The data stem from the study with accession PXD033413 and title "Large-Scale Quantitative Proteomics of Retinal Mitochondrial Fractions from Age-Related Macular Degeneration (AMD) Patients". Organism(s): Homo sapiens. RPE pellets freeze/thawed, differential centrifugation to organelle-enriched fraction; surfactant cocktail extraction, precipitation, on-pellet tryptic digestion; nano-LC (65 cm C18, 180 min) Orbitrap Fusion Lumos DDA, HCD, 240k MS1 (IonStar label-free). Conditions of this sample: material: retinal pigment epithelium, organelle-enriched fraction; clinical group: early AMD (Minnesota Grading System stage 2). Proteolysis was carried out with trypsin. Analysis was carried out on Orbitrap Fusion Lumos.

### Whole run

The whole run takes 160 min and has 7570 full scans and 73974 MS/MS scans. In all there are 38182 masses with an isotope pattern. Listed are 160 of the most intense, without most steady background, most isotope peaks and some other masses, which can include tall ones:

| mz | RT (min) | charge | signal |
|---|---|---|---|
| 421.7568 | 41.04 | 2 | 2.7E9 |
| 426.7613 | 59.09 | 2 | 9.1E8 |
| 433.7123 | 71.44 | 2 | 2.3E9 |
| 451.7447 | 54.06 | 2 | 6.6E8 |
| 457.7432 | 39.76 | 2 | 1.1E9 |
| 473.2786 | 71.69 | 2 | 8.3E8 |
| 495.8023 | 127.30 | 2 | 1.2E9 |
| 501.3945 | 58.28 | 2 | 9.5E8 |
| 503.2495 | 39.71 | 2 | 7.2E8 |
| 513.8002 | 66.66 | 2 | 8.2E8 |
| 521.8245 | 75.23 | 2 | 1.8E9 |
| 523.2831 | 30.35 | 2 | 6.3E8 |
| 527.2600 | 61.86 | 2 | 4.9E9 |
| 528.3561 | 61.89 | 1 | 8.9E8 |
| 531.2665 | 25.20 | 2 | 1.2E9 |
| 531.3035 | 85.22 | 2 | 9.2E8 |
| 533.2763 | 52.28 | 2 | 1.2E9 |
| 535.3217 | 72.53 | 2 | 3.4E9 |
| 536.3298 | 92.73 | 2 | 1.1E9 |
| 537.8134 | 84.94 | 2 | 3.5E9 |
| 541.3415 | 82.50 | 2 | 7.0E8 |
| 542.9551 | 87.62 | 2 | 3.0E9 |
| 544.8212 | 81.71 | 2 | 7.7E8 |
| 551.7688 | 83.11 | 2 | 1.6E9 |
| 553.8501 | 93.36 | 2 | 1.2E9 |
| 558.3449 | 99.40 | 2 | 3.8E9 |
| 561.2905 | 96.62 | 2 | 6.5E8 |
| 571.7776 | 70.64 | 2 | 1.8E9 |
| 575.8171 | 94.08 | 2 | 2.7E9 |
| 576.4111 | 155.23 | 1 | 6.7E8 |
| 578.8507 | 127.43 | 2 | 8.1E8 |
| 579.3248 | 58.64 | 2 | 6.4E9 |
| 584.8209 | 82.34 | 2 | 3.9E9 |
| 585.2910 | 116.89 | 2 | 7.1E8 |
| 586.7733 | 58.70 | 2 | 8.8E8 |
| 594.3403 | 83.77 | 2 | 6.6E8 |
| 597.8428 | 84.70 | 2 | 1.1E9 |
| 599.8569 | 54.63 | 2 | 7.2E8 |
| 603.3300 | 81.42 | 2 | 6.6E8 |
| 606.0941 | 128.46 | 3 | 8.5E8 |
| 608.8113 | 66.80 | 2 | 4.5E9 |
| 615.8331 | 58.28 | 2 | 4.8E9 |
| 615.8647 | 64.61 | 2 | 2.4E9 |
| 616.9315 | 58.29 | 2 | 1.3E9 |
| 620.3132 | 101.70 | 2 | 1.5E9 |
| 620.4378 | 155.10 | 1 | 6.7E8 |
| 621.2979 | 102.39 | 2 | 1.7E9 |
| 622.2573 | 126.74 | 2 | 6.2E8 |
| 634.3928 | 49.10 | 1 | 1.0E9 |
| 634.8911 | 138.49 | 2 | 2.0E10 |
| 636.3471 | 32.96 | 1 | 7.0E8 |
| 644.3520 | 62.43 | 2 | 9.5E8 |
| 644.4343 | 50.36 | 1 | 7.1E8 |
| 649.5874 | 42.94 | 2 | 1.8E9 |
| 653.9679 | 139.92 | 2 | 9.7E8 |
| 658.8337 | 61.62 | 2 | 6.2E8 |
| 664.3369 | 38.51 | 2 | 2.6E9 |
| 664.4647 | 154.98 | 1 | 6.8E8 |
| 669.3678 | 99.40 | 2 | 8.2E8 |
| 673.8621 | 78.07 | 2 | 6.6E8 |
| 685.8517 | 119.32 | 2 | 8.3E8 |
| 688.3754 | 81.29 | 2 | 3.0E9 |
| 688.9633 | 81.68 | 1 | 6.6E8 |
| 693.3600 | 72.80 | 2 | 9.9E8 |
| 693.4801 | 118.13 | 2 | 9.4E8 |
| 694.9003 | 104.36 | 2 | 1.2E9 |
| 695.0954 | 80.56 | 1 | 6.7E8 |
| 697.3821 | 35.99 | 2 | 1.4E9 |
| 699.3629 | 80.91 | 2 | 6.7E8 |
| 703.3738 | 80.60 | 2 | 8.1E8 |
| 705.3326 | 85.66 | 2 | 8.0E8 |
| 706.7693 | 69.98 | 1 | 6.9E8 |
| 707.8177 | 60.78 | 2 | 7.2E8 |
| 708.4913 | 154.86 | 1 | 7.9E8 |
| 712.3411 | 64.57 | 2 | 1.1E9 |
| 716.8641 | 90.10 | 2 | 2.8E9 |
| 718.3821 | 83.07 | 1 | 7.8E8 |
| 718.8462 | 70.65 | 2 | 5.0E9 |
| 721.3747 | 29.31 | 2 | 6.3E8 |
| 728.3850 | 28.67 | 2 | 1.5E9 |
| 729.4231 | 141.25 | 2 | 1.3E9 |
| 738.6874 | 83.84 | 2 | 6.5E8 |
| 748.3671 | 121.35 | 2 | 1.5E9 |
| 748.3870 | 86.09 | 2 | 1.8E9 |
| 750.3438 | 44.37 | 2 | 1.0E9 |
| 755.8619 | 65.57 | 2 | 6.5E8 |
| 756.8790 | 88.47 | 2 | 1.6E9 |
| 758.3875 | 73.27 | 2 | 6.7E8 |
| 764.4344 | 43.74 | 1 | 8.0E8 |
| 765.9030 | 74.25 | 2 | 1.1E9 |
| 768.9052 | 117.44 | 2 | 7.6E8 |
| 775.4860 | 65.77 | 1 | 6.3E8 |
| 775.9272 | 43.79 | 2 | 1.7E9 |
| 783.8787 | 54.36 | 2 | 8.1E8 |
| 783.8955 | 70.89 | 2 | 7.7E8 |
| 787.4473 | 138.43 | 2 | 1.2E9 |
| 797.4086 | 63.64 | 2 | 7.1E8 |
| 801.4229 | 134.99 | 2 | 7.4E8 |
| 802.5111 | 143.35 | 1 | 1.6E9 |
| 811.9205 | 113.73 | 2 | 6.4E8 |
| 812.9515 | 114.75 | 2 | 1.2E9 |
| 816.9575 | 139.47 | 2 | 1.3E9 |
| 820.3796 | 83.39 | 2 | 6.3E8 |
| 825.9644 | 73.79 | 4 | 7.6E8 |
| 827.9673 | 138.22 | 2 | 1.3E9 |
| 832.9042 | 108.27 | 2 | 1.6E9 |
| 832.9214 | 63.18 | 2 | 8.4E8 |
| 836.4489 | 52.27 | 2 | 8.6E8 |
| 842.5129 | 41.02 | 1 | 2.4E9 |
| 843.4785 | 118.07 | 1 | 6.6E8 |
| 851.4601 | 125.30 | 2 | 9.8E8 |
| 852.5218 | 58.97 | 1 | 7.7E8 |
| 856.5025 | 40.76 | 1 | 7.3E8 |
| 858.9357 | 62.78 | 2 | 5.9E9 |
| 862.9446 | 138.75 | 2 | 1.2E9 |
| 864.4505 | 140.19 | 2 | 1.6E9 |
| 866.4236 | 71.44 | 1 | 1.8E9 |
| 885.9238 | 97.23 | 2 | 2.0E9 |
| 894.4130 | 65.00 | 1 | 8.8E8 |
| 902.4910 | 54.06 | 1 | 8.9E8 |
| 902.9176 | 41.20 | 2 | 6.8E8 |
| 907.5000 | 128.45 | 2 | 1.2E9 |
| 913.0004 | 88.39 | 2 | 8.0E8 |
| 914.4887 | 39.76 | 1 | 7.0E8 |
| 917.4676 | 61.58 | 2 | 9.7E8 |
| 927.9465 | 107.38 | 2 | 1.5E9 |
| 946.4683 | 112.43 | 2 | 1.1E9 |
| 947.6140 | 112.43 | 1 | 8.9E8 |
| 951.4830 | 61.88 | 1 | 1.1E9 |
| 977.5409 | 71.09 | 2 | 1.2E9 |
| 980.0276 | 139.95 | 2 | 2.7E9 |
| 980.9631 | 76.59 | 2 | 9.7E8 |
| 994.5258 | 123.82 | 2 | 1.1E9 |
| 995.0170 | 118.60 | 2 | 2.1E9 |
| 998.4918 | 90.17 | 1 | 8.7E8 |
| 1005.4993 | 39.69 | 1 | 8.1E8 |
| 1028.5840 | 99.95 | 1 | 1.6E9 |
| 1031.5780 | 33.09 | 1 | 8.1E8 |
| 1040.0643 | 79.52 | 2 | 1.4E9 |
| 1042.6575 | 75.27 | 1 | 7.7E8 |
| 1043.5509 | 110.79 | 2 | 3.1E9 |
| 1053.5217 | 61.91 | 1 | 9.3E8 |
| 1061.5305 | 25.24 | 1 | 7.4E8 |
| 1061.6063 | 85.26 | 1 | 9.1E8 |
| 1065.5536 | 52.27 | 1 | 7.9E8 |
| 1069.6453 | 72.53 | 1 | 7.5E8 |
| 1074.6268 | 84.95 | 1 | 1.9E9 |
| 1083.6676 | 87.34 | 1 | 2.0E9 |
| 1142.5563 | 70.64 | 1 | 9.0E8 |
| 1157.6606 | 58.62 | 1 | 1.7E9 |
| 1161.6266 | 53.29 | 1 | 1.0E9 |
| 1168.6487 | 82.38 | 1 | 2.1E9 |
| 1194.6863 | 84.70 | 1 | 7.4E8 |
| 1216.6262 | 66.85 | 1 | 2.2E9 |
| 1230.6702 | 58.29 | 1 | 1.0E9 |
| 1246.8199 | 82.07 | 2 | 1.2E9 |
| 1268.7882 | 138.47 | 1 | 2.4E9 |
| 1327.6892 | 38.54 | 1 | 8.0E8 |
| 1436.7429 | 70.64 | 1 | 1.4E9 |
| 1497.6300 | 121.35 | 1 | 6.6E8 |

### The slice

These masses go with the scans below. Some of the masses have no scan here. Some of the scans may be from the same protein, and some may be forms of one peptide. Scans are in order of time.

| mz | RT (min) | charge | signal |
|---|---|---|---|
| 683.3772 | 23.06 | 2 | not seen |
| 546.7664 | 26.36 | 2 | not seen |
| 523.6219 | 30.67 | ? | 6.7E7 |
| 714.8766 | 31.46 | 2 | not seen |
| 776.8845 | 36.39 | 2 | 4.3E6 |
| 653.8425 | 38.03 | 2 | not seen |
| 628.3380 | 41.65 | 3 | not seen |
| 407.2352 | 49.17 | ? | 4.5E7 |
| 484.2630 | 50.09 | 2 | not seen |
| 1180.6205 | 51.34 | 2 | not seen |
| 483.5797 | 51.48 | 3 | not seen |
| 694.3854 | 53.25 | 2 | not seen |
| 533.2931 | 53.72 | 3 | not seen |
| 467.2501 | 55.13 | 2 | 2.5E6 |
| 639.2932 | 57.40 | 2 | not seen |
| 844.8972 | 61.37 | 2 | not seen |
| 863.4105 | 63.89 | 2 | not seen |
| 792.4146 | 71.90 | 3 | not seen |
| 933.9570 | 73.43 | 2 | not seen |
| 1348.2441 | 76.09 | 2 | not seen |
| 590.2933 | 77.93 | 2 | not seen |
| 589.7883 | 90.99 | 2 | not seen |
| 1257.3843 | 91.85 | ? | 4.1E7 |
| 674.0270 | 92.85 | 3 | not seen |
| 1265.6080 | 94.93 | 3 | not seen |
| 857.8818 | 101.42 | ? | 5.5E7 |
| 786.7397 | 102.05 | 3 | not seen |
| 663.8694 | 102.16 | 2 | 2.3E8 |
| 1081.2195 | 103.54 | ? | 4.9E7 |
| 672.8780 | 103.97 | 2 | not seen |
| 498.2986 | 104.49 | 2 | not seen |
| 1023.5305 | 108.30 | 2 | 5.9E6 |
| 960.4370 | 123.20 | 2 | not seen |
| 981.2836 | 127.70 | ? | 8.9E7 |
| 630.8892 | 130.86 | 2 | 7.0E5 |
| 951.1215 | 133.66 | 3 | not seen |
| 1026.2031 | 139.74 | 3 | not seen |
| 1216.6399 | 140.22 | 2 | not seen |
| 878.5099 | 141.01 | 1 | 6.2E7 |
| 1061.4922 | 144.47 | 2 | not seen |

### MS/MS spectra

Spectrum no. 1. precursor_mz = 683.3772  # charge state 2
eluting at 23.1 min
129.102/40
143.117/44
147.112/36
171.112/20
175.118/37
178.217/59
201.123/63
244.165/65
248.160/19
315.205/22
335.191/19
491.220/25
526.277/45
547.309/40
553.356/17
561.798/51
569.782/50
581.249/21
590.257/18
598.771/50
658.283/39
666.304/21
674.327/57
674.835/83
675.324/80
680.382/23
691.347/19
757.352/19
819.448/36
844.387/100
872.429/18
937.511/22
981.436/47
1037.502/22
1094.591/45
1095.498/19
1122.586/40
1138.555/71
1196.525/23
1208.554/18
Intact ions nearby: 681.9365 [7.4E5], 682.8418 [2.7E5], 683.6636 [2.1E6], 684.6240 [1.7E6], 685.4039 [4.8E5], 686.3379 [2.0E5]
Peak identities: y(1) at 147.112 | y(2) at 244.165 | y(3) at 315.205 | y(8) at 819.448 | b(5) at 547.309 | b(9) at 937.511 | b(10)²⁺ at 526.277 | b(11) at 1122.586 | b(11)²⁺ at 561.798 | y(1)-H2O at 129.102 | a(11) at 1094.591
Leading candidate: RGPHVPVGHNAPK, probable
Source protein: Protein C1orf43 (C1orf43, Q9BWL3)
Apparently also in the isolation window: AVTNHSVYC(cam)STK (2+, m/z 683.82): b(2) at 171.112 | y(2) at 248.160 | y(3) at 335.191 | y(5) at 658.283 | y(6) at 757.352 | y(7) at 844.387 | b(8) at 872.429

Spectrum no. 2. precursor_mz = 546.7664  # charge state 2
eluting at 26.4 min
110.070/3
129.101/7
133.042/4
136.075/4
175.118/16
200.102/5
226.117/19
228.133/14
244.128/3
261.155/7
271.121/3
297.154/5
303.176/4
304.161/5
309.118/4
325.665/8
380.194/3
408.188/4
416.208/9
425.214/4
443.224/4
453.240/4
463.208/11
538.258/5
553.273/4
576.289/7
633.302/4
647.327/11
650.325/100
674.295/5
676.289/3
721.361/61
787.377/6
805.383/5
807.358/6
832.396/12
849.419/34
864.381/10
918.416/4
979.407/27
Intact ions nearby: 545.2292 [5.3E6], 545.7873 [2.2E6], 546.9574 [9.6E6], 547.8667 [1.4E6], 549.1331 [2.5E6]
Peak identities: y(1) at 175.118 | y(6) at 805.383 | b(3) at 416.208 | b(5) at 674.295 | b(6) at 787.377 | b(7) at 918.416 | b(2)-NH3 at 271.121 | precursor-NH3²⁺ at 538.258
Leading candidate: MRQEELMR, probable
Source protein: WW domain-containing transcription regulator protein 1 (WWTR1, Q9GZV5)

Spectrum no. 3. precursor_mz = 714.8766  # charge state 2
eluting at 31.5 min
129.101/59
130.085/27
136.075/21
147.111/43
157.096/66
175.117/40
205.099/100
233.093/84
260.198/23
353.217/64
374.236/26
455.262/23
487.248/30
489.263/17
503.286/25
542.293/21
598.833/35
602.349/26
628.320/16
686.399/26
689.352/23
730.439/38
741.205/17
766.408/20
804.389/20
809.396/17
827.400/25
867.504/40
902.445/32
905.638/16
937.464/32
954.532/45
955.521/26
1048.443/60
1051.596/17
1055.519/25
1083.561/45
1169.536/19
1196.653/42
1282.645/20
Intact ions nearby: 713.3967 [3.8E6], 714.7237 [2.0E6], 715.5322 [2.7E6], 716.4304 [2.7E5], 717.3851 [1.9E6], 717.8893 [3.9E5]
Peak identities: y(1) at 147.111 | y(2) at 260.198 | y(3) at 374.236 | y(4) at 489.263 | y(5) at 602.349 | y(6) at 730.439 | y(7) at 867.504 | y(8) at 954.532 | y(9) at 1083.561 | y(9)²⁺ at 542.293 | y(10) at 1196.653 | y(10)²⁺ at 598.833 | b(2) at 233.093 | b(7) at 827.400 | b(9) at 1055.519 | b(10) at 1169.536 | b(11) at 1282.645 | y(1)-H2O at 129.101 | y(1)-NH3 at 130.085 | b(7)-H2O at 809.396 | a(2) at 205.099
Leading candidate: TMLESHKLDNIK, confident
Source protein: Mitochondrial calcium uniporter regulator 1 (MCUR1, Q96AQ8)

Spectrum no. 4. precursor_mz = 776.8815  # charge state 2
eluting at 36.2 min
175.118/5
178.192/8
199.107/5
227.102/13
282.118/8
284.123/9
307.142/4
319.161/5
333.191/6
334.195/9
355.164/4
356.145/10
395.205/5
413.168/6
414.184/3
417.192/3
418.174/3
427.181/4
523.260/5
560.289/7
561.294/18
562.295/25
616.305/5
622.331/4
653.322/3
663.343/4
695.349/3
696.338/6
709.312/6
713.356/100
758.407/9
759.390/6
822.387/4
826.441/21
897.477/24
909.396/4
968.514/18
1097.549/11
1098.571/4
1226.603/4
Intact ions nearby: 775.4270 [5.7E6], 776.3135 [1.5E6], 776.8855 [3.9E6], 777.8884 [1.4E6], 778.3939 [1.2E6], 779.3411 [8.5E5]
Peak identities: y(1) at 175.118 | y(5) at 616.305 | y(6) at 713.356 | y(7) at 826.441 | y(8) at 897.477 | y(9) at 968.514 | y(10) at 1097.549 | y(11) at 1226.603 | y(6)-H2O at 695.349 | y(12)-H2O²⁺ at 653.322 | b(8)-H2O at 709.312 | int PE-CO at 199.107 | int PE at 227.102 | int GPE at 284.123 | int PEQ at 355.164 | int PEE at 356.145 | int GPEE at 413.168 | int PEEA at 427.181
Leading candidate: TAGPEEAALPPEQSR, confident
Source protein: Thioredoxin-related transmembrane protein 4 (TMX4, Q9H1E5)

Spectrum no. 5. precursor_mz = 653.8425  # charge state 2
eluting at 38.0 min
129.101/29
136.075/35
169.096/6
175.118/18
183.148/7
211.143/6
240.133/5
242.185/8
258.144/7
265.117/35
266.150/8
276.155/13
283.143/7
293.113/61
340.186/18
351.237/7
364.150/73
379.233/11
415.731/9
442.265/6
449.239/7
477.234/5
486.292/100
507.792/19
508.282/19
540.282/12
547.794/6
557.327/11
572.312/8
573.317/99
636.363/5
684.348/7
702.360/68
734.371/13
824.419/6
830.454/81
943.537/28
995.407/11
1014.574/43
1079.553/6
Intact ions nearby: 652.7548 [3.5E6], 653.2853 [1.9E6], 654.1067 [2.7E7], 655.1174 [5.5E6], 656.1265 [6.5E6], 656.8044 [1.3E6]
Peak identities: y(1) at 175.118 | y(5) at 573.317 | y(6) at 702.360 | y(7) at 830.454 | y(7)²⁺ at 415.731 | y(8) at 943.537 | y(9) at 1014.574 | y(9)²⁺ at 507.792 | y(10)²⁺ at 572.312 | b(2) at 293.113 | b(3) at 364.150 | b(4) at 477.234 | b(6) at 734.371 | y(6)-H2O at 684.348 | a(2) at 265.117 | a(4) at 449.239 | int KE-H2O at 240.133 | int LK at 242.185 | int KE at 258.144 | int EALK at 442.265 | imm Y at 136.075
Leading candidate: YEALKEPMVAR, confident
Source protein: Spectrin alpha chain, non-erythrocytic 1 (SPTAN1, Q13813)

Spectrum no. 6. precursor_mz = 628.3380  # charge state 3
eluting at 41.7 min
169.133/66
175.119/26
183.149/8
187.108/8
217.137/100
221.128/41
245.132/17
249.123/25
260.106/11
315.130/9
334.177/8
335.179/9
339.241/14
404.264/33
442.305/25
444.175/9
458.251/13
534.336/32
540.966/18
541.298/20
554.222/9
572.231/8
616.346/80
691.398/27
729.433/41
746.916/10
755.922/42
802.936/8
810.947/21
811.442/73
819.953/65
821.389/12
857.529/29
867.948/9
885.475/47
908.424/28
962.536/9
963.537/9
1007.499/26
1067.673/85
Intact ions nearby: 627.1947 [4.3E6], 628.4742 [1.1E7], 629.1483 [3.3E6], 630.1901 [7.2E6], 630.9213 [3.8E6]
Peak identities: y(1) at 175.119 | y(3) at 404.264 | y(5) at 616.346 | y(6) at 729.433 | y(7) at 857.529 | y(9) at 1067.673 | y(9)²⁺ at 534.336 | y(12)²⁺ at 691.398 | y(13)²⁺ at 755.922 | y(14)²⁺ at 819.953 | y(15)²⁺ at 885.475 | b(2) at 245.132 | y(13)-H2O²⁺ at 746.916 | y(14)-H2O²⁺ at 810.947 | y(14)-NH3²⁺ at 811.442 | a(2) at 217.137 | int EGQ at 315.130 | int PLK at 339.241 | int QEEG at 444.175
Leading candidate: IMQEEGQPLKLPDTKR, confident
Source protein: PAT complex subunit CCDC47 (CCDC47, Q96A33)

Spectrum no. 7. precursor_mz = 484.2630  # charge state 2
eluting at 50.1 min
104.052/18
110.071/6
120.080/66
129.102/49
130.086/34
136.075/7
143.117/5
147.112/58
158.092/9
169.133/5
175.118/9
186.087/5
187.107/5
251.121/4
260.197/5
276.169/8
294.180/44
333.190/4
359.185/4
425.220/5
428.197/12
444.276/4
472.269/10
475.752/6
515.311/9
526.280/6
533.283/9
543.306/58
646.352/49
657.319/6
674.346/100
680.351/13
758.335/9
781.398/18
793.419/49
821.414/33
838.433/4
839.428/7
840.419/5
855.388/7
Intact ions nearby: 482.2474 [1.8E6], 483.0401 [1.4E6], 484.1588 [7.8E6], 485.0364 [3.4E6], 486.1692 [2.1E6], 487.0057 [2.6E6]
Peak identities: y(1) at 147.112 | y(2) at 294.180 | y(3) at 425.220 | b(3) at 359.185 | b(4) at 472.269 | b(5) at 543.306 | b(6) at 674.346 | b(7) at 821.414 | y(1)-H2O at 129.102 | y(1)-NH3 at 130.086 | y(2)-H2O at 276.169 | b(5)-NH3 at 526.280 | b(6)-NH3 at 657.319 | a(4) at 444.276 | a(5) at 515.311 | a(6) at 646.352 | a(7) at 793.419 | precursor-NH3²⁺ at 475.752 | imm M at 104.052 | imm F at 120.080
Leading candidate: RAMLAMFK, confident
Source protein: Visual pigment-like receptor peropsin (RRH, O14718)

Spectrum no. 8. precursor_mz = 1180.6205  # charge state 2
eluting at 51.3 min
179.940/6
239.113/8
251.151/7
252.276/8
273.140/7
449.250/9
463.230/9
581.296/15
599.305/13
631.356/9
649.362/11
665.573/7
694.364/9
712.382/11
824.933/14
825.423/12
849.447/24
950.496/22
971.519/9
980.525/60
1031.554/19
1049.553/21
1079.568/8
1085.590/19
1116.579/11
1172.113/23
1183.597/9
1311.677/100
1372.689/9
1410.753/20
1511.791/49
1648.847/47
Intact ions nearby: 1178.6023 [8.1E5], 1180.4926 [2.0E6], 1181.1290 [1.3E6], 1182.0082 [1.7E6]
Peak identities: y(4) at 463.230 | y(10) at 1085.590 | y(12) at 1311.677 | y(13) at 1410.753 | y(14) at 1511.791 | y(15) at 1648.847 | y(15)²⁺ at 824.933 | y(18)²⁺ at 980.525 | b(6) at 599.305 | b(7) at 712.382 | b(8) at 849.447 | b(9) at 950.496 | b(10) at 1049.553 | y(18)-H2O²⁺ at 971.519 | y(20)-H2O²⁺ at 1079.568 | b(6)-H2O at 581.296 | b(7)-H2O at 694.364 | b(10)-H2O at 1031.554 | precursor-NH3²⁺ at 1172.113 | int HT at 239.113 | int IH at 251.151 | int PTIH at 449.250 | int PTIHTV at 649.362
Leading candidate: IATDPTIHTVPEGRPVNVC(cam)VGK, probable
Source protein: Alpha-1,2-mannosyltransferase ALG9 (ALG9, Q9H6U8)

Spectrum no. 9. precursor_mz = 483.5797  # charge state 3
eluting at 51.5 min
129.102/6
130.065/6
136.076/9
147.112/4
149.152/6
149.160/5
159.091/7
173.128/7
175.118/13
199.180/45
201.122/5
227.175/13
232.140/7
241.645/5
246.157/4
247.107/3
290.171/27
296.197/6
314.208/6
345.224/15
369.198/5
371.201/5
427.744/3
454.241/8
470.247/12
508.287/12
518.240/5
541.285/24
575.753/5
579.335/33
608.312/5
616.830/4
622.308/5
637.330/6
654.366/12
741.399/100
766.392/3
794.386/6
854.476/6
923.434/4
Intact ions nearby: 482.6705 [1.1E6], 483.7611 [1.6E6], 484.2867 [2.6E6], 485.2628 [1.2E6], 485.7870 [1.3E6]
Peak identities: y(1) at 175.118 | y(2) at 232.140 | y(3) at 345.224 | y(4) at 508.287 | y(5) at 637.330 | y(10)²⁺ at 616.830 | b(4)-H2O at 454.241 | b(6)-H2O at 608.312 | b(7)-H2O at 794.386 | b(8)-H2O at 923.434 | imm Y at 136.076 | imm W at 159.091
Leading candidate: ESVRPGWEYIGR, confident
Source protein: Protein-cysteine N-palmitoyltransferase HHAT-like protein (HHATL, Q9HCP6)

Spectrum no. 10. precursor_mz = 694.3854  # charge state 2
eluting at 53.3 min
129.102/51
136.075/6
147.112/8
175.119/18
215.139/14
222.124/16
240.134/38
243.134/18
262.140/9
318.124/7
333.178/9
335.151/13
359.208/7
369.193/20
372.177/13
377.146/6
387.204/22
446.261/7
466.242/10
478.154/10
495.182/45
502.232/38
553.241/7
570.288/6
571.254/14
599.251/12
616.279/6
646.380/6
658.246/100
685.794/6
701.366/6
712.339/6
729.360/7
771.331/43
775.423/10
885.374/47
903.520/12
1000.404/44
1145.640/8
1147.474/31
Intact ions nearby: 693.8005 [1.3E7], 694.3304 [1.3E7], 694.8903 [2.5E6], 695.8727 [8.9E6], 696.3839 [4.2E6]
Peak identities: y(1) at 147.112 | y(2) at 262.140 | y(3) at 333.178 | y(4) at 446.261 | y(6) at 646.380 | y(7) at 775.423 | y(8) at 903.520 | y(10) at 1145.640 | b(2) at 243.134 | b(3) at 372.177 | y(1)-H2O at 129.102 | a(2) at 215.139
Leading candidate: LEELKESILADK, probable
Source protein: 26S proteasome non-ATPase regulatory subunit 10 (PSMD10, O75832)

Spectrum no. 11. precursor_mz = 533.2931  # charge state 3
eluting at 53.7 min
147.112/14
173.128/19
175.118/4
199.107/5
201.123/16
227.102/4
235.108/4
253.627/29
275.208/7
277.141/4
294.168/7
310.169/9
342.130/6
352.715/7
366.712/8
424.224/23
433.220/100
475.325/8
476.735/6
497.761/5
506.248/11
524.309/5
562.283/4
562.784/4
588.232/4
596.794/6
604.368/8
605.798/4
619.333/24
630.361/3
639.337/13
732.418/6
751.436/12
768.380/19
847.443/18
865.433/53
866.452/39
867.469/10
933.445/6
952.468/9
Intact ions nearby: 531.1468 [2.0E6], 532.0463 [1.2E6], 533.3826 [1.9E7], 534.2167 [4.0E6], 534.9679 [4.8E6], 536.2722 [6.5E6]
Peak identities: y(1) at 147.112 | y(2) at 275.208 | y(4) at 475.325 | y(5) at 604.368 | y(6) at 751.436 | b(2) at 294.168 | b(4) at 506.248 | b(4)²⁺ at 253.627 | b(5) at 619.333 | b(5)²⁺ at 310.169 | b(6) at 732.418 | b(6)²⁺ at 366.712 | b(7) at 847.443 | b(7)²⁺ at 424.224 | b(8)²⁺ at 497.761 | b(9)²⁺ at 562.283 | b(10)²⁺ at 605.798 | b(2)-NH3 at 277.141 | b(10)-H2O²⁺ at 596.794 | int SL-CO at 173.128 | int SL at 201.123 | b(9)²⁺ iso1 at 562.784
Leading candidate: HRPDLLDFESLKK, confident
Source protein: Spectrin beta chain, non-erythrocytic 2 (SPTBN2, O15020)

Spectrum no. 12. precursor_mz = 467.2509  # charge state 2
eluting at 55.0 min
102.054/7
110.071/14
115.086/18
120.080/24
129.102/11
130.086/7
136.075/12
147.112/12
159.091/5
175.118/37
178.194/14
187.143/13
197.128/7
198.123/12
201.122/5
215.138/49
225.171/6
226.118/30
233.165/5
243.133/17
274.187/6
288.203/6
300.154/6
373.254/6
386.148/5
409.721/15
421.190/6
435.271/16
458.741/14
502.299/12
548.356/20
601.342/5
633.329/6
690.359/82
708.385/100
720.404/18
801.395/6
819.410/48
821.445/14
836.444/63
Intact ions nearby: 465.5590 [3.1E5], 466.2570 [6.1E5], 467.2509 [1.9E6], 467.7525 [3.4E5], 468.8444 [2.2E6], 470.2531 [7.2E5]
Peak identities: y(1) at 175.118 | y(2) at 288.203 | y(3) at 435.271 | y(4) at 548.356 | y(5) at 708.385 | y(6) at 836.444 | b(2) at 226.118 | b(3) at 386.148 | y(6)-NH3 at 819.410 | a(2) at 198.123 | precursor-NH3²⁺ at 458.741 | int C(cam)LF at 421.190 | imm F at 120.080
Leading candidate: PQC(cam)LFLR, confident
Source protein: Spectrin beta chain, non-erythrocytic 2 (SPTBN2, O15020)

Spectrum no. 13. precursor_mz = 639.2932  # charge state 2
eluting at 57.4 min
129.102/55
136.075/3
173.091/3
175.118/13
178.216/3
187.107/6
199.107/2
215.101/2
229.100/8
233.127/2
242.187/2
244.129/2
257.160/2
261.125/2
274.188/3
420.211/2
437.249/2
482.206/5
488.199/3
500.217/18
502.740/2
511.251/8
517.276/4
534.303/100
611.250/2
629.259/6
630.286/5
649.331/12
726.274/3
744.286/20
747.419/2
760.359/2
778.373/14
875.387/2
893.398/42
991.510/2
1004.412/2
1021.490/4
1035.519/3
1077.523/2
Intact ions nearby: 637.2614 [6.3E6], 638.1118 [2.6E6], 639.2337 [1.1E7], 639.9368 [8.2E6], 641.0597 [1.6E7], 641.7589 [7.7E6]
Peak identities: y(1) at 175.118 | y(2) at 274.188 | y(3) at 437.249 | y(4) at 534.303 | y(5) at 649.331 | y(6) at 778.373 | y(7) at 893.398 | y(8) at 1021.490 | y(8)²⁺ at 511.251 | b(4) at 500.217 | b(5) at 629.259 | b(6) at 744.286 | y(2)-NH3 at 257.160 | y(4)-NH3 at 517.276 | y(6)-H2O at 760.359 | y(7)-H2O at 875.387 | y(8)-NH3²⁺ at 502.740 | b(4)-H2O at 482.206 | b(5)-H2O at 611.250 | b(6)-H2O at 726.274 | a(2) at 229.100 | precursor-H2O²⁺ at 630.286 | int PY-CO at 233.127 | int LK at 242.187 | int KD at 244.129 | int PY at 261.125 | int KDED at 488.199 | imm Y at 136.075
Leading candidate: C(pyrocam)LKDEDPYVR, likely
Source protein: AP-2 complex subunit beta (AP2B1, P63010) (or a close relative), if the peptide is right

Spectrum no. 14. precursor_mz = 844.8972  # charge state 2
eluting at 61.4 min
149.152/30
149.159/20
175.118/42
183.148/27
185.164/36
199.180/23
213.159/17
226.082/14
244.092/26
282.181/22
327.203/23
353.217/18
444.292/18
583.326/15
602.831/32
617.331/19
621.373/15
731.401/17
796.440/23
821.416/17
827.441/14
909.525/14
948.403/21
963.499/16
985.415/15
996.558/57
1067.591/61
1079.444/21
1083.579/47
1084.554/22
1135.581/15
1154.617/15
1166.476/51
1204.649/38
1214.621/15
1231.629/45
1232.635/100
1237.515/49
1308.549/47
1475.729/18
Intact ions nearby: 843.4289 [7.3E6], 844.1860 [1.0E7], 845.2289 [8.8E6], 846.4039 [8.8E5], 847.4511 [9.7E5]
Peak identities: y(1) at 175.118 | y(8) at 948.403 | y(9) at 1079.444 | y(10) at 1166.476 | y(11) at 1237.515 | y(12) at 1308.549 | int PLA at 282.181 | int PLAA at 353.217
Leading candidate: GLPLAASMQEDEQSGR, probable
Source protein: Vesicle-trafficking protein SEC22b (SEC22B, O75396)

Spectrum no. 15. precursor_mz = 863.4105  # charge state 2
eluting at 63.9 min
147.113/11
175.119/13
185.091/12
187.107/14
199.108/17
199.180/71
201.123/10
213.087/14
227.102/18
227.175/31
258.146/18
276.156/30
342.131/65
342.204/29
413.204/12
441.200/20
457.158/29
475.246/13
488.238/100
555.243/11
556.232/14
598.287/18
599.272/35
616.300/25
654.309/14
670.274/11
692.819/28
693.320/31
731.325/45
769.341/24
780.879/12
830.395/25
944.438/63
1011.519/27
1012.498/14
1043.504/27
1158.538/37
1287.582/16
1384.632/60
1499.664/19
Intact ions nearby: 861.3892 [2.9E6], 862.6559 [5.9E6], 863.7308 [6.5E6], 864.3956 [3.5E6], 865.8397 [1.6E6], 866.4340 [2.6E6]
Peak identities: y(1) at 147.113 | y(2) at 276.156 | y(4) at 488.238 | y(5) at 616.300 | y(6) at 731.325 | y(7) at 830.395 | y(8) at 944.438 | y(9) at 1043.504 | y(10) at 1158.538 | y(11) at 1287.582 | y(12) at 1384.632 | y(12)²⁺ at 692.819 | y(13) at 1499.664 | b(2) at 227.175 | b(3) at 342.204 | y(2)-H2O at 258.146 | y(5)-H2O at 598.287 | y(5)-NH3 at 599.272 | a(2) at 199.180 | int DP-CO at 185.091 | int PE-CO at 199.108 | int DP at 213.087 | int PE at 227.102 | int DPE at 342.131 | int PEDV at 441.200 | int DPED at 457.158 | int PEDVN at 555.243 | int PEDVNV at 654.309 | y(12)²⁺ iso1 at 693.320
Leading candidate: LLDPEDVNVDQPDEK, confident
Source protein: Spectrin beta chain, non-erythrocytic 2 (SPTBN2, O15020)

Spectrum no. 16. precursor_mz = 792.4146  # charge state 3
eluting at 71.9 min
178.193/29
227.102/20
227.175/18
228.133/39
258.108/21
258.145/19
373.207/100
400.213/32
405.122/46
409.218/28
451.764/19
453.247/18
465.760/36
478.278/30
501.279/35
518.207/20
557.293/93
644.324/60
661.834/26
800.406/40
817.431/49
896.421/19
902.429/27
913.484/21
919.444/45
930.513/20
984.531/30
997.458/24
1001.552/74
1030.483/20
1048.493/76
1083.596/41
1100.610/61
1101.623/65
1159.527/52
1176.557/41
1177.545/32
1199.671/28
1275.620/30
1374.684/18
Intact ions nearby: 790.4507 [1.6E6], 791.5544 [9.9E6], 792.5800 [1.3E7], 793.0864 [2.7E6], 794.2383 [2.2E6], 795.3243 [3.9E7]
Peak identities: y(3) at 373.207 | y(5) at 557.293 | y(6) at 644.324 | y(8) at 919.444 | y(9) at 1048.493 | y(10) at 1176.557 | y(11) at 1275.620 | y(12) at 1374.684 | b(2) at 228.133 | b(4) at 478.278 | b(7) at 817.431 | b(7)²⁺ at 409.218 | b(8) at 930.513 | b(8)²⁺ at 465.760 | b(9) at 1001.552 | b(9)²⁺ at 501.279 | b(10) at 1100.610 | y(2)-H2O at 258.145 | y(8)-NH3 at 902.429 | y(9)-H2O at 1030.483 | y(10)-NH3 at 1159.527 | b(7)-NH3 at 800.406 | b(7)-H2O²⁺ at 400.213 | b(8)-NH3 at 913.484 | b(9)-NH3 at 984.531 | b(10)-NH3 at 1083.596 | int PE at 227.102 | int QE at 258.108 | int PNQI at 453.247 | b(10) iso1 at 1101.623
Leading candidate: QVIHPNQIAVVQEQFSPSPEK, confident
Source protein: Citramalyl-CoA lyase, mitochondrial (CLYBL, Q8N0X4)

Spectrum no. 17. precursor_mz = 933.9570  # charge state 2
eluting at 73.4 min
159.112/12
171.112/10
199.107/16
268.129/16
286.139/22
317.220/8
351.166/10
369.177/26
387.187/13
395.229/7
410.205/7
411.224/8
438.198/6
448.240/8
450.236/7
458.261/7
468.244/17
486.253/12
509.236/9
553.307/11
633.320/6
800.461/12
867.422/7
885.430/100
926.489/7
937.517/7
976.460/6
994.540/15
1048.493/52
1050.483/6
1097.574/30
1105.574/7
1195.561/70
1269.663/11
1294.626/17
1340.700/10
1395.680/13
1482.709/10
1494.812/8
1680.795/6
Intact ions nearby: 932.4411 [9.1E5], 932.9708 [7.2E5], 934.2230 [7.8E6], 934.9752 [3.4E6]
Peak identities: y(4) at 448.240 | y(9) at 885.430 | y(10) at 1048.493 | y(11) at 1195.561 | y(12) at 1294.626 | y(13) at 1395.680 | y(14) at 1482.709 | y(16) at 1680.795 | y(9)-H2O at 867.422 | a(2) at 159.112 | int VA at 171.112 | int PT at 199.107 | int PTS-H2O at 268.129 | int PTS at 286.139 | int PTST at 387.187 | int VFY at 410.205 | int PSD(-h2o)GV at 438.198 | int PTSTV at 486.253 | int PSD(-h2o)GVA at 509.236 | int PTSTVF at 633.320
Leading candidate: SVPTSTVFYPSD(-h2o)GVATEK, unlikely; else SVPTSTVFYPS(-h2o)DGVATEK, unlikely
The fragments leave the site open.
Source protein: Transketolase (TKT, P29401), if the peptide is right

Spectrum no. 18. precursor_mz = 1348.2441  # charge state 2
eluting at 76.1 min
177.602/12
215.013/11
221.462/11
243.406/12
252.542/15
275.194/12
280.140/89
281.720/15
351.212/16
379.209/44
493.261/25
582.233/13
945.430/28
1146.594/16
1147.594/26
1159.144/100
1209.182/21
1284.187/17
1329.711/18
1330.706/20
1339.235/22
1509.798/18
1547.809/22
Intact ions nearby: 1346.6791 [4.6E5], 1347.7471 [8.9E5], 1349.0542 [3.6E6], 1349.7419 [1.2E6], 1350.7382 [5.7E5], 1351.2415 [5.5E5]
Peak identities: y(5) at 493.261 | y(9) at 945.430 | y(15) at 1509.798 | y(22)²⁺ at 1159.144 | b(3) at 280.140 | b(4) at 379.209 | a(4) at 351.212 | precursor-H2O²⁺ at 1339.235
Leading candidate: AAHVPTLQVLRPGLVVVHAEDGTTSK, possible
Source protein: ATP synthase F(1) complex subunit delta, mitochondrial (ATP5F1D, P30049), if the peptide is right

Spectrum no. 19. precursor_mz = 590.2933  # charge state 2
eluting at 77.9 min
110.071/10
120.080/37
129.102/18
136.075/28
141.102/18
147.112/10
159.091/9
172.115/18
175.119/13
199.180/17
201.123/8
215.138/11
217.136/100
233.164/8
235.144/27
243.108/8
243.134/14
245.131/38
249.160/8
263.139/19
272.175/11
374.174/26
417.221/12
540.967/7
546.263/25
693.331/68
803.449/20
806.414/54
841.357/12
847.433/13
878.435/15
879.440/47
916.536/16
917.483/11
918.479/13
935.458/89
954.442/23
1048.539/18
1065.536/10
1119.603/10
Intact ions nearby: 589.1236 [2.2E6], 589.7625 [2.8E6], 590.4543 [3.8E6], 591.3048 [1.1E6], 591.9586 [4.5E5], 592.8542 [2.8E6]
Peak identities: y(1) at 175.119 | y(3) at 417.221 | y(4) at 546.263 | y(5) at 693.331 | y(6) at 806.414 | y(7) at 935.458 | y(8) at 1048.539 | b(2) at 245.131 | b(3) at 374.174 | a(2) at 217.136 | int LE-CO at 215.138 | int QN at 243.108 | int LE at 243.134 | imm F at 120.080
Leading candidate: MLELFEQNR, confident
Source protein: Thymidine kinase 2, mitochondrial (TK2, O00142)

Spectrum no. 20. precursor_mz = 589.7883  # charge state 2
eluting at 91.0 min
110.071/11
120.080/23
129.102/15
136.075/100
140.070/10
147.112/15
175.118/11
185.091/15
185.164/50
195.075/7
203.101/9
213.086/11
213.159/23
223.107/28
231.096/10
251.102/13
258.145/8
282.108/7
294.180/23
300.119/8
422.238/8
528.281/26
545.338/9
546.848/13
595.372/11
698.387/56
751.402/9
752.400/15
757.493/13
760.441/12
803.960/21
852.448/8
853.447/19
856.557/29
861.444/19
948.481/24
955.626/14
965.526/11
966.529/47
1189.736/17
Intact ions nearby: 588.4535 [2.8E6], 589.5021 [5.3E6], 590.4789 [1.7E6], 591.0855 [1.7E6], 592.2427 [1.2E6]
Peak identities: y(1) at 147.112 | y(2) at 294.180 | y(4) at 528.281 | y(6) at 698.387 | y(7) at 861.444 | y(8) at 948.481 | b(2) at 231.096 | y(1)-H2O at 129.102 | b(2)-H2O at 213.086 | b(3)-H2O at 300.119 | a(2) at 203.101 | int SY-CO at 223.107 | int SY at 251.102 | int GLS at 258.145 | imm F at 120.080 | imm Y at 136.075
Leading candidate: ETSYGLSFFK, confident
Source protein: Sorting and assembly machinery component 50 homolog (SAMM50, Q9Y512)

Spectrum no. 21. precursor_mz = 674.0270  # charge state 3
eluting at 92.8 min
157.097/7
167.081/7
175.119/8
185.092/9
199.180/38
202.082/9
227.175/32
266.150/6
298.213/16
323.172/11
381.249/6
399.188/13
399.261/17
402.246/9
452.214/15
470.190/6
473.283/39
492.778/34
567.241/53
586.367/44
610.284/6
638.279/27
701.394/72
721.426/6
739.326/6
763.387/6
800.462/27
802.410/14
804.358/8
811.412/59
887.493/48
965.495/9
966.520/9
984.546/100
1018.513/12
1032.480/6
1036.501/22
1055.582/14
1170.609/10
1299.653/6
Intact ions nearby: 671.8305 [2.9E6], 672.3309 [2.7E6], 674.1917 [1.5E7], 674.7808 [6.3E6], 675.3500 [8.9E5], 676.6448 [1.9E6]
Peak identities: y(1) at 175.119 | y(3) at 402.246 | y(4) at 473.283 | y(5) at 586.367 | y(6) at 701.394 | y(7) at 800.462 | y(8) at 887.493 | y(9) at 984.546 | y(9)²⁺ at 492.778 | y(10) at 1055.582 | y(11) at 1170.609 | y(12) at 1299.653 | y(15)²⁺ at 811.412 | b(2) at 227.175 | b(3) at 298.213 | b(4) at 399.261 | b(7) at 721.426 | b(9) at 965.495 | y(15)-H2O²⁺ at 802.410 | b(4)-H2O at 381.249 | b(10)-H2O at 1018.513 | a(2) at 199.180 | int PS-CO at 157.097 | int PS-H2O at 167.081 | int PS at 185.092 | int PPQ at 323.172 | int PSVD at 399.188 | int PPQE at 452.214 | int PQED at 470.190 | int PPQED at 567.241 | int PPQEDA at 638.279
Leading candidate: ILATPPQEDAPSVDIANIR, confident
Source protein: Transketolase (TKT, P29401)

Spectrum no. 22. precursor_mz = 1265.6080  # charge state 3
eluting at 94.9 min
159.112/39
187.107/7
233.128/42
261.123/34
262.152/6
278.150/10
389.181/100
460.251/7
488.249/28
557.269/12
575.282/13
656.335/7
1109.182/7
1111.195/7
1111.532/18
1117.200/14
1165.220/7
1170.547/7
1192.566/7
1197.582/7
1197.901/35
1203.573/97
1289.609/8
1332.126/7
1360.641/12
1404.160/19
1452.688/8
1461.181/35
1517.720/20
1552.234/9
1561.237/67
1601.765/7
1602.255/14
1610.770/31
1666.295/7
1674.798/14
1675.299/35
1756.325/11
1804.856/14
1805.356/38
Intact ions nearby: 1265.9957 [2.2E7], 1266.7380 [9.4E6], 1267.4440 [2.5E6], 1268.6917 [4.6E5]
Peak identities: no ion series assigned
Leading candidate: not identified

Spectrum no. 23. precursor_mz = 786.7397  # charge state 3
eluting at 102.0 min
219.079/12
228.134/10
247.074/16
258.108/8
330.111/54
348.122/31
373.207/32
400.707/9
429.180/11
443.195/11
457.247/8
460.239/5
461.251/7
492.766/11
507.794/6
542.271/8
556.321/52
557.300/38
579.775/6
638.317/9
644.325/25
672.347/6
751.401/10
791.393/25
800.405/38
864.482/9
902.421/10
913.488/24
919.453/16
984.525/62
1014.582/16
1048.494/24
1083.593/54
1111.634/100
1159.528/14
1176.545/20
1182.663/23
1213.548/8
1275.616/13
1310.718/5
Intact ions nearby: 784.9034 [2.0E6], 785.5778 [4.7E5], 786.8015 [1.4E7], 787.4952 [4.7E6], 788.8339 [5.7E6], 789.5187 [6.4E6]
Relative to scan 16, this peptide measures about 17.02 Da lighter. Recurring here: scan 16's y(3), y(6), y(8), y(9), y(10) and y(11). Moved by the same mass, divided by the ion's charge: scan 16's b(4) to 461.251, b(7) to 800.405, b(7)²⁺ to 400.707, b(8) to 913.488, b(8)²⁺ to 457.247.
Peak identities: y(3) at 373.207 | y(4) at 460.239 | y(6) at 644.325 | y(7) at 791.393 | y(8) at 919.453 | y(9) at 1048.494 | y(10) at 1176.545 | y(11) at 1275.616 | y(11)²⁺ at 638.317 | b(4) at 461.251 | b(6) at 672.347 | b(7) at 800.405 | b(7)²⁺ at 400.707 | b(8) at 913.488 | b(8)²⁺ at 457.247 | b(9) at 984.525 | b(9)²⁺ at 492.766 | b(10) at 1083.593 | b(11) at 1182.663 | b(12) at 1310.718 | y(8)-NH3 at 902.421 | y(10)-NH3 at 1159.528 | y(10)-H2O²⁺ at 579.775 | int VQ at 228.134 | int QE at 258.108
Leading candidate: (pyro)-QVIHPNQIAVVQEQFSPSPEK, confident
Source protein: Citramalyl-CoA lyase, mitochondrial (CLYBL, Q8N0X4)

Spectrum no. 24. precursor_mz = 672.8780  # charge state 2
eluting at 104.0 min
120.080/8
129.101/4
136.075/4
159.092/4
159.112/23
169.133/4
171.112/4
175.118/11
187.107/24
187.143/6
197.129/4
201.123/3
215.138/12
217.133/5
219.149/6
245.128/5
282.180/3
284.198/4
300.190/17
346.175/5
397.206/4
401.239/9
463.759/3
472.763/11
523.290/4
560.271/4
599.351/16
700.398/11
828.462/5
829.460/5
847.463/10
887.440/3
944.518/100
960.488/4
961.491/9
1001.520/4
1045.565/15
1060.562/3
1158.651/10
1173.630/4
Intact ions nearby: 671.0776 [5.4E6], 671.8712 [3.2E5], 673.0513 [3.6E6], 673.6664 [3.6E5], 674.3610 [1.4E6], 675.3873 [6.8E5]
Peak identities: y(1) at 175.118 | y(5) at 599.351 | y(6) at 700.398 | y(7) at 847.463 | y(8) at 944.518 | y(8)²⁺ at 472.763 | y(9) at 1045.565 | y(9)²⁺ at 523.290 | y(10) at 1158.651 | b(2) at 187.107 | b(3) at 300.190 | b(4) at 401.239 | y(7)-H2O at 829.460 | y(8)-H2O²⁺ at 463.759 | b(3)-H2O at 282.180 | a(2) at 159.112 | int PV-CO at 169.133 | int LT-CO at 187.143 | int PV at 197.129 | int LT at 215.138 | int PF-CO at 217.133 | int PF at 245.128 | int TPF at 346.175 | imm F at 120.080
Leading candidate: SVLTPFTPVIDR, confident
Source protein: 1,4-alpha-glucan-branching enzyme (GBE1, Q04446)

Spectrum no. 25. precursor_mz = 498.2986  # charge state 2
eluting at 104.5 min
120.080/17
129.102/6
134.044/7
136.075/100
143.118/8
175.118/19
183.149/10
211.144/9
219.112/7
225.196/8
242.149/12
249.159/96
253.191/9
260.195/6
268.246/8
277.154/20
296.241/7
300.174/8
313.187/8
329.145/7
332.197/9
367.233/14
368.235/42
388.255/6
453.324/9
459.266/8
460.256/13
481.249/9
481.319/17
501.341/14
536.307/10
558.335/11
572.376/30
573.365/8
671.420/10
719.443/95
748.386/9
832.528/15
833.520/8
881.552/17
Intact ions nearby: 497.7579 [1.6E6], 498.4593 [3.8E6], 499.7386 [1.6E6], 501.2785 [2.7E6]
Peak identities: y(2) at 260.195 | y(3) at 388.255 | y(4) at 501.341 | y(5) at 572.376 | y(6) at 719.443 | y(7) at 832.528 | b(2) at 277.154 | y(1)-H2O at 129.102 | a(2) at 249.159 | int FA at 219.112 | int LQ at 242.149 | int ALQ at 313.187 | int LFA at 332.197 | int FALQ at 460.256 | imm F at 120.080 | imm Y at 136.075
Leading candidate: YLFALQLK, confident
Source protein: FERM, ARHGEF and pleckstrin domain-containing protein 2 (FARP2, O94887)

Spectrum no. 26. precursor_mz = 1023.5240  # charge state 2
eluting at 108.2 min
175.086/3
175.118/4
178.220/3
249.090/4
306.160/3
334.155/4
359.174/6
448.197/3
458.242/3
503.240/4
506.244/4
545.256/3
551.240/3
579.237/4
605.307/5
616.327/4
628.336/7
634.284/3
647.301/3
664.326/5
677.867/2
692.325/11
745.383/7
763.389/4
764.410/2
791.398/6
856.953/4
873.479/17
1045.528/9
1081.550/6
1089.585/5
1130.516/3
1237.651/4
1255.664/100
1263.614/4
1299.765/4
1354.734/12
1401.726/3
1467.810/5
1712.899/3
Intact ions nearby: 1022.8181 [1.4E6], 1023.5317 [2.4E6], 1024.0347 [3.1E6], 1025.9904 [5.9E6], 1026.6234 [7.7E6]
Peak identities: y(1) at 175.118 | y(7) at 745.383 | y(8) at 873.479 | y(10) at 1045.528 | y(12) at 1255.664 | y(12)²⁺ at 628.336 | y(13) at 1354.734 | y(13)²⁺ at 677.867 | y(14) at 1467.810 | y(17) at 1712.899 | y(17)²⁺ at 856.953 | b(2) at 334.155 | b(4) at 448.197 | b(5) at 579.237 | b(6) at 692.325 | b(7) at 791.398 | y(12)-H2O at 1237.651 | a(2) at 306.160 | a(5) at 551.240 | a(6) at 664.326 | int GGML at 359.174
Leading candidate: FWGGMLVPIGDKPSSIADR, confident
Source protein: Sorting and assembly machinery component 50 homolog (SAMM50, Q9Y512)

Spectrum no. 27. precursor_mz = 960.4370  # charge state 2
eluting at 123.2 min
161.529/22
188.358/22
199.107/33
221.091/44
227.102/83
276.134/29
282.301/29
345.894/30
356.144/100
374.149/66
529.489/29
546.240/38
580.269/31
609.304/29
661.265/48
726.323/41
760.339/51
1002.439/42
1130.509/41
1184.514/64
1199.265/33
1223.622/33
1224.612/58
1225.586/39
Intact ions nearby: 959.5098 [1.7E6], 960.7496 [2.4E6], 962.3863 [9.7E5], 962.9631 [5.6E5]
Peak identities: y(3) at 374.149 | y(5) at 546.240 | y(6) at 661.265 | y(7) at 760.339 | y(9) at 1002.439 | y(10) at 1130.509 | b(2) at 221.091 | y(3)-H2O at 356.144 | y(11)-H2O at 1225.586 | int TP at 199.107 | int PE at 227.102
Leading candidate: YGTPEELQELVDTAHSM, probable
Source protein: 1,4-alpha-glucan-branching enzyme (GBE1, Q04446)

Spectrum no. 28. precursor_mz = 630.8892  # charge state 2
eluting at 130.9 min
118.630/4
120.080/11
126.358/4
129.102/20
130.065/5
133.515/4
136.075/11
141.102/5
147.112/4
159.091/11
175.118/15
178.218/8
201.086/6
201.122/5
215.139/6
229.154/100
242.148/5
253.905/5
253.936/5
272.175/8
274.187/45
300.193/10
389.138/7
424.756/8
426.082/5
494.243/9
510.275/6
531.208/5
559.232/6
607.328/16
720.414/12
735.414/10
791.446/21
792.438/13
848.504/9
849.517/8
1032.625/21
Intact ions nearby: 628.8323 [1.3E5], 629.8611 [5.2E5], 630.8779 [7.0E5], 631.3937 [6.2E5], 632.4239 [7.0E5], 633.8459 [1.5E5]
Peak identities: y(2) at 229.154 | y(3) at 300.193 | b(7) at 735.414 | b(8) at 848.504 | b(8)²⁺ at 424.756 | b(10) at 1032.625 | int PPPMA at 494.243 | int PPMAI at 510.275 | int PPPMAI at 607.328
Leading candidate: KIPPPMAIIAPL, likely
Source protein: Visual pigment-like receptor peropsin (RRH, O14718), if the peptide is right

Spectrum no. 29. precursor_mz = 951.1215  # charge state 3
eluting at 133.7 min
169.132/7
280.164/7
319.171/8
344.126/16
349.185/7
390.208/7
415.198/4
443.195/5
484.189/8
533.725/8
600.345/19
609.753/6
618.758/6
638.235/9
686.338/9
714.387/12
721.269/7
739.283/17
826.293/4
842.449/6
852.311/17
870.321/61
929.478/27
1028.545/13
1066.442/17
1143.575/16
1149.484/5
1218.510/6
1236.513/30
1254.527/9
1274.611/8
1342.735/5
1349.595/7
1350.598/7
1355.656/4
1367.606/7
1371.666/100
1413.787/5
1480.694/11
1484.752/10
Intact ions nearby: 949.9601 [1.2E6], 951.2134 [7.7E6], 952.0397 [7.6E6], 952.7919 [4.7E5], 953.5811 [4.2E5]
Peak identities: y(3) at 319.171 | y(4) at 390.208 | y(6) at 600.345 | y(7) at 714.387 | y(8) at 842.449 | y(9) at 929.478 | y(10) at 1028.545 | y(11) at 1143.575 | y(12) at 1274.611 | y(13) at 1371.666 | y(13)²⁺ at 686.338 | y(14) at 1484.752 | b(5) at 638.235 | b(6) at 739.283 | b(7) at 870.321 | b(8)²⁺ at 484.189 | b(9) at 1066.442 | b(9)²⁺ at 533.725 | b(11) at 1254.527 | b(12) at 1367.606 | b(13) at 1480.694 | y(7)-NH3²⁺ at 349.185 | b(6)-H2O at 721.269 | b(7)-H2O at 852.311 | b(10)-H2O at 1149.484 | b(11)-H2O at 1236.513 | b(11)-H2O²⁺ at 618.758 | b(12)-H2O at 1349.595 | int PMD at 344.126 | int PMDV at 443.195 | b(12)-H2O iso1 at 1350.598
Leading candidate: C(cam)Q(-nh3)THQTMPVTSILPMDVSQNPLASGR, unlikely; else C(cam)QTHQ(-nh3)TMPVTSILPMDVSQNPLASGR, unlikely
The fragments leave the site open.
Source protein: Visual pigment-like receptor peropsin (RRH, O14718), if the peptide is right

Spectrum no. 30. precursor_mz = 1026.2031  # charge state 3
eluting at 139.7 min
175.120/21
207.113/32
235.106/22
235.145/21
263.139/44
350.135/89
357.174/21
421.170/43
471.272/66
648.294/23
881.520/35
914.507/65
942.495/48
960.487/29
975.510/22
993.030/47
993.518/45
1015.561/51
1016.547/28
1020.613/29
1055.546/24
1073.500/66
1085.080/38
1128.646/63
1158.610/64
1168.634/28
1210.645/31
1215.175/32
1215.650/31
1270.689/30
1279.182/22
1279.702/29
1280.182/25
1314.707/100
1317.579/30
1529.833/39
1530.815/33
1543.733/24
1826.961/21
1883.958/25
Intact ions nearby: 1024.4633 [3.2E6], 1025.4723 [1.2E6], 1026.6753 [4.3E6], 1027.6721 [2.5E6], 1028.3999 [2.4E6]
Peak identities: y(1) at 175.120 | y(8) at 914.507 | y(9) at 1015.561 | y(10) at 1128.646 | y(12) at 1314.707 | y(14) at 1529.833 | y(17) at 1826.961 | y(18) at 1883.958 | y(18)²⁺ at 942.495 | y(19)²⁺ at 993.030 | y(21)²⁺ at 1085.080 | y(22)²⁺ at 1158.610 | y(23)²⁺ at 1215.175 | y(24)²⁺ at 1279.182 | b(2) at 235.106 | b(3) at 350.135 | b(4) at 421.170 | b(6) at 648.294 | y(24)-NH3²⁺ at 1270.689 | a(2) at 207.113
Leading candidate: AYDAVQLFALTGPAESKGEITPELLGVMR, confident
Source protein: Guanine nucleotide-binding protein G(z) subunit alpha (GNAZ, P19086)

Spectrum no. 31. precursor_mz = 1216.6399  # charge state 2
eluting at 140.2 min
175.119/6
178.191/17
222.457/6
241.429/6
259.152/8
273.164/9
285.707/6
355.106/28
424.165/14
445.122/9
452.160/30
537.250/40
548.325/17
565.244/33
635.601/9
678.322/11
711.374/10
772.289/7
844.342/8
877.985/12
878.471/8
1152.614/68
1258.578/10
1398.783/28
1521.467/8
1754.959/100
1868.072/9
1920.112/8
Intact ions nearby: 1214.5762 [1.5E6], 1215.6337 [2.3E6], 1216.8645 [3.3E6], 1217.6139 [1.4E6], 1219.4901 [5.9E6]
Peak identities: y(1) at 175.119 | y(4) at 548.325 | y(5) at 711.374 | y(11) at 1398.783 | y(15) at 1754.959 | y(15)²⁺ at 877.985 | y(16) at 1868.072 | b(4) at 355.106 | b(5) at 452.160 | b(6) at 565.244 | b(7) at 678.322 | a(5) at 424.165 | a(6) at 537.250
Leading candidate: C(pyrocam)GPGPLLPTSAPVLLQHYPLYR, unlikely
Source protein: Metallophosphoesterase 1 (MPPE1, Q53F39), if the peptide is right

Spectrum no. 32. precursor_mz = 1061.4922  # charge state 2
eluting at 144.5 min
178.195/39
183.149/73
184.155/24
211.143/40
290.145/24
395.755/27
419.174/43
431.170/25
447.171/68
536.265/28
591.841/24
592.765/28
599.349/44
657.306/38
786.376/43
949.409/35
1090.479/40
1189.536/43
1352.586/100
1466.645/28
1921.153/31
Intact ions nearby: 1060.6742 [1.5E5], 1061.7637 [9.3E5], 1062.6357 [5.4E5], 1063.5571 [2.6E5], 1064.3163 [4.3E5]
Peak identities: y(2) at 290.145 | y(9) at 1090.479 | y(10) at 1189.536 | y(11) at 1352.586 | b(4) at 447.171 | b(6) at 657.306 | a(4) at 419.174
Leading candidate: (pyro)-QMGFPLIYVEAEQVEDDR, probable
Source protein: Puromycin-sensitive aminopeptidase (NPEPPS, P55786)

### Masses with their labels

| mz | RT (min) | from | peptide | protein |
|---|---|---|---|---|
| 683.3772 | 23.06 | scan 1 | RGPHVPVGHNAPK | C1orf43 |
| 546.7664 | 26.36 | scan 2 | MRQEELMR | WWTR1 |
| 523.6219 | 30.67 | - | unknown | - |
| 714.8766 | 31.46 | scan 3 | TMLESHKLDNIK | MCUR1 |
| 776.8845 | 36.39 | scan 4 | TAGPEEAALPPEQSR | TMX4 |
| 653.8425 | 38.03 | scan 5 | YEALKEPMVAR | SPTAN1 |
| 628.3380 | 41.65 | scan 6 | IMQEEGQPLKLPDTKR | CCDC47 |
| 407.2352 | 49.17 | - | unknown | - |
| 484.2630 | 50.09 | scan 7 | RAMLAMFK | RRH |
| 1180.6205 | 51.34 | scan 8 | IATDPTIHTVPEGRPVNVC(cam)VGK | ALG9 |
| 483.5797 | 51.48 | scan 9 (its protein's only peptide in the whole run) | ESVRPGWEYIGR | HHATL (rests on one peptide) |
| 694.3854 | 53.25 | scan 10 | LEELKESILADK | PSMD10 |
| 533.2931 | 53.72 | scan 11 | HRPDLLDFESLKK | SPTBN2 |
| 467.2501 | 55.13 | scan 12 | PQC(cam)LFLR | SPTBN2 |
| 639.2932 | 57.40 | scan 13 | C(pyrocam)LKDEDPYVR (uncertain) | AP2B1 (or a close relative), if the peptide is right |
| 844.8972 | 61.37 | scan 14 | GLPLAASMQEDEQSGR | SEC22B |
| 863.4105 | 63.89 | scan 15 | LLDPEDVNVDQPDEK | SPTBN2 |
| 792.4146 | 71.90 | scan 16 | QVIHPNQIAVVQEQFSPSPEK | CLYBL |
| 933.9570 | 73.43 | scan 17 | SVPTSTVFYPSD(-h2o)GVATEK (only a guess) | TKT, if the peptide is right |
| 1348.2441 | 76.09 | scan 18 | AAHVPTLQVLRPGLVVVHAEDGTTSK (uncertain) | ATP5F1D, if the peptide is right |
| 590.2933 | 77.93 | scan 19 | MLELFEQNR | TK2 |
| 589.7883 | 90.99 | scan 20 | ETSYGLSFFK | SAMM50 |
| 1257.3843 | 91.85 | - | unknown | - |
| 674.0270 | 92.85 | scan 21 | ILATPPQEDAPSVDIANIR | TKT |
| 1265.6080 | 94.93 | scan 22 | unknown | - |
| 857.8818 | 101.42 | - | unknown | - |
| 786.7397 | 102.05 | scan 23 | (pyro)-QVIHPNQIAVVQEQFSPSPEK | CLYBL |
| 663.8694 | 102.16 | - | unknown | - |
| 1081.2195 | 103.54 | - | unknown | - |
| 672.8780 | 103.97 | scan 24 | SVLTPFTPVIDR | GBE1 |
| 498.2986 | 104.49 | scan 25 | YLFALQLK | FARP2 |
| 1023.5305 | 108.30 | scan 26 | FWGGMLVPIGDKPSSIADR | SAMM50 |
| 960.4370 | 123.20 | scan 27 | YGTPEELQELVDTAHSM | GBE1 |
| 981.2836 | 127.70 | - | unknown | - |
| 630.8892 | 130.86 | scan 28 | KIPPPMAIIAPL (uncertain) | RRH, if the peptide is right |
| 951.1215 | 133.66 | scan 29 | C(cam)Q(-nh3)THQTMPVTSILPMDVSQNPLASGR (only a guess) | RRH, if the peptide is right |
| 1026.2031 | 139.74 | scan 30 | AYDAVQLFALTGPAESKGEITPELLGVMR | GNAZ |
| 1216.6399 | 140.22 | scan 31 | C(pyrocam)GPGPLLPTSAPVLLQHYPLYR (only a guess) | MPPE1, if the peptide is right |
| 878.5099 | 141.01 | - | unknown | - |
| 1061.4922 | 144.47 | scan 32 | (pyro)-QMGFPLIYVEAEQVEDDR | NPEPPS |

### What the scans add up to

- Scans 11, 12 and 15: 3 peptides of Spectrin beta chain, non-erythrocytic 2 (SPTBN2, O15020). These scans cover residues 218-230, 253-267 and 1138-1144 of its 2390 residues.
- Scans 20 and 26: 2 peptides of Sorting and assembly machinery component 50 homolog (SAMM50, Q9Y512). These scans cover residues 169-178 and 318-336 of its 469 residues.
- Scans 24 and 27: 2 peptides of 1,4-alpha-glucan-branching enzyme (GBE1, Q04446). These scans cover residues 263-279 and 504-515 of its 702 residues.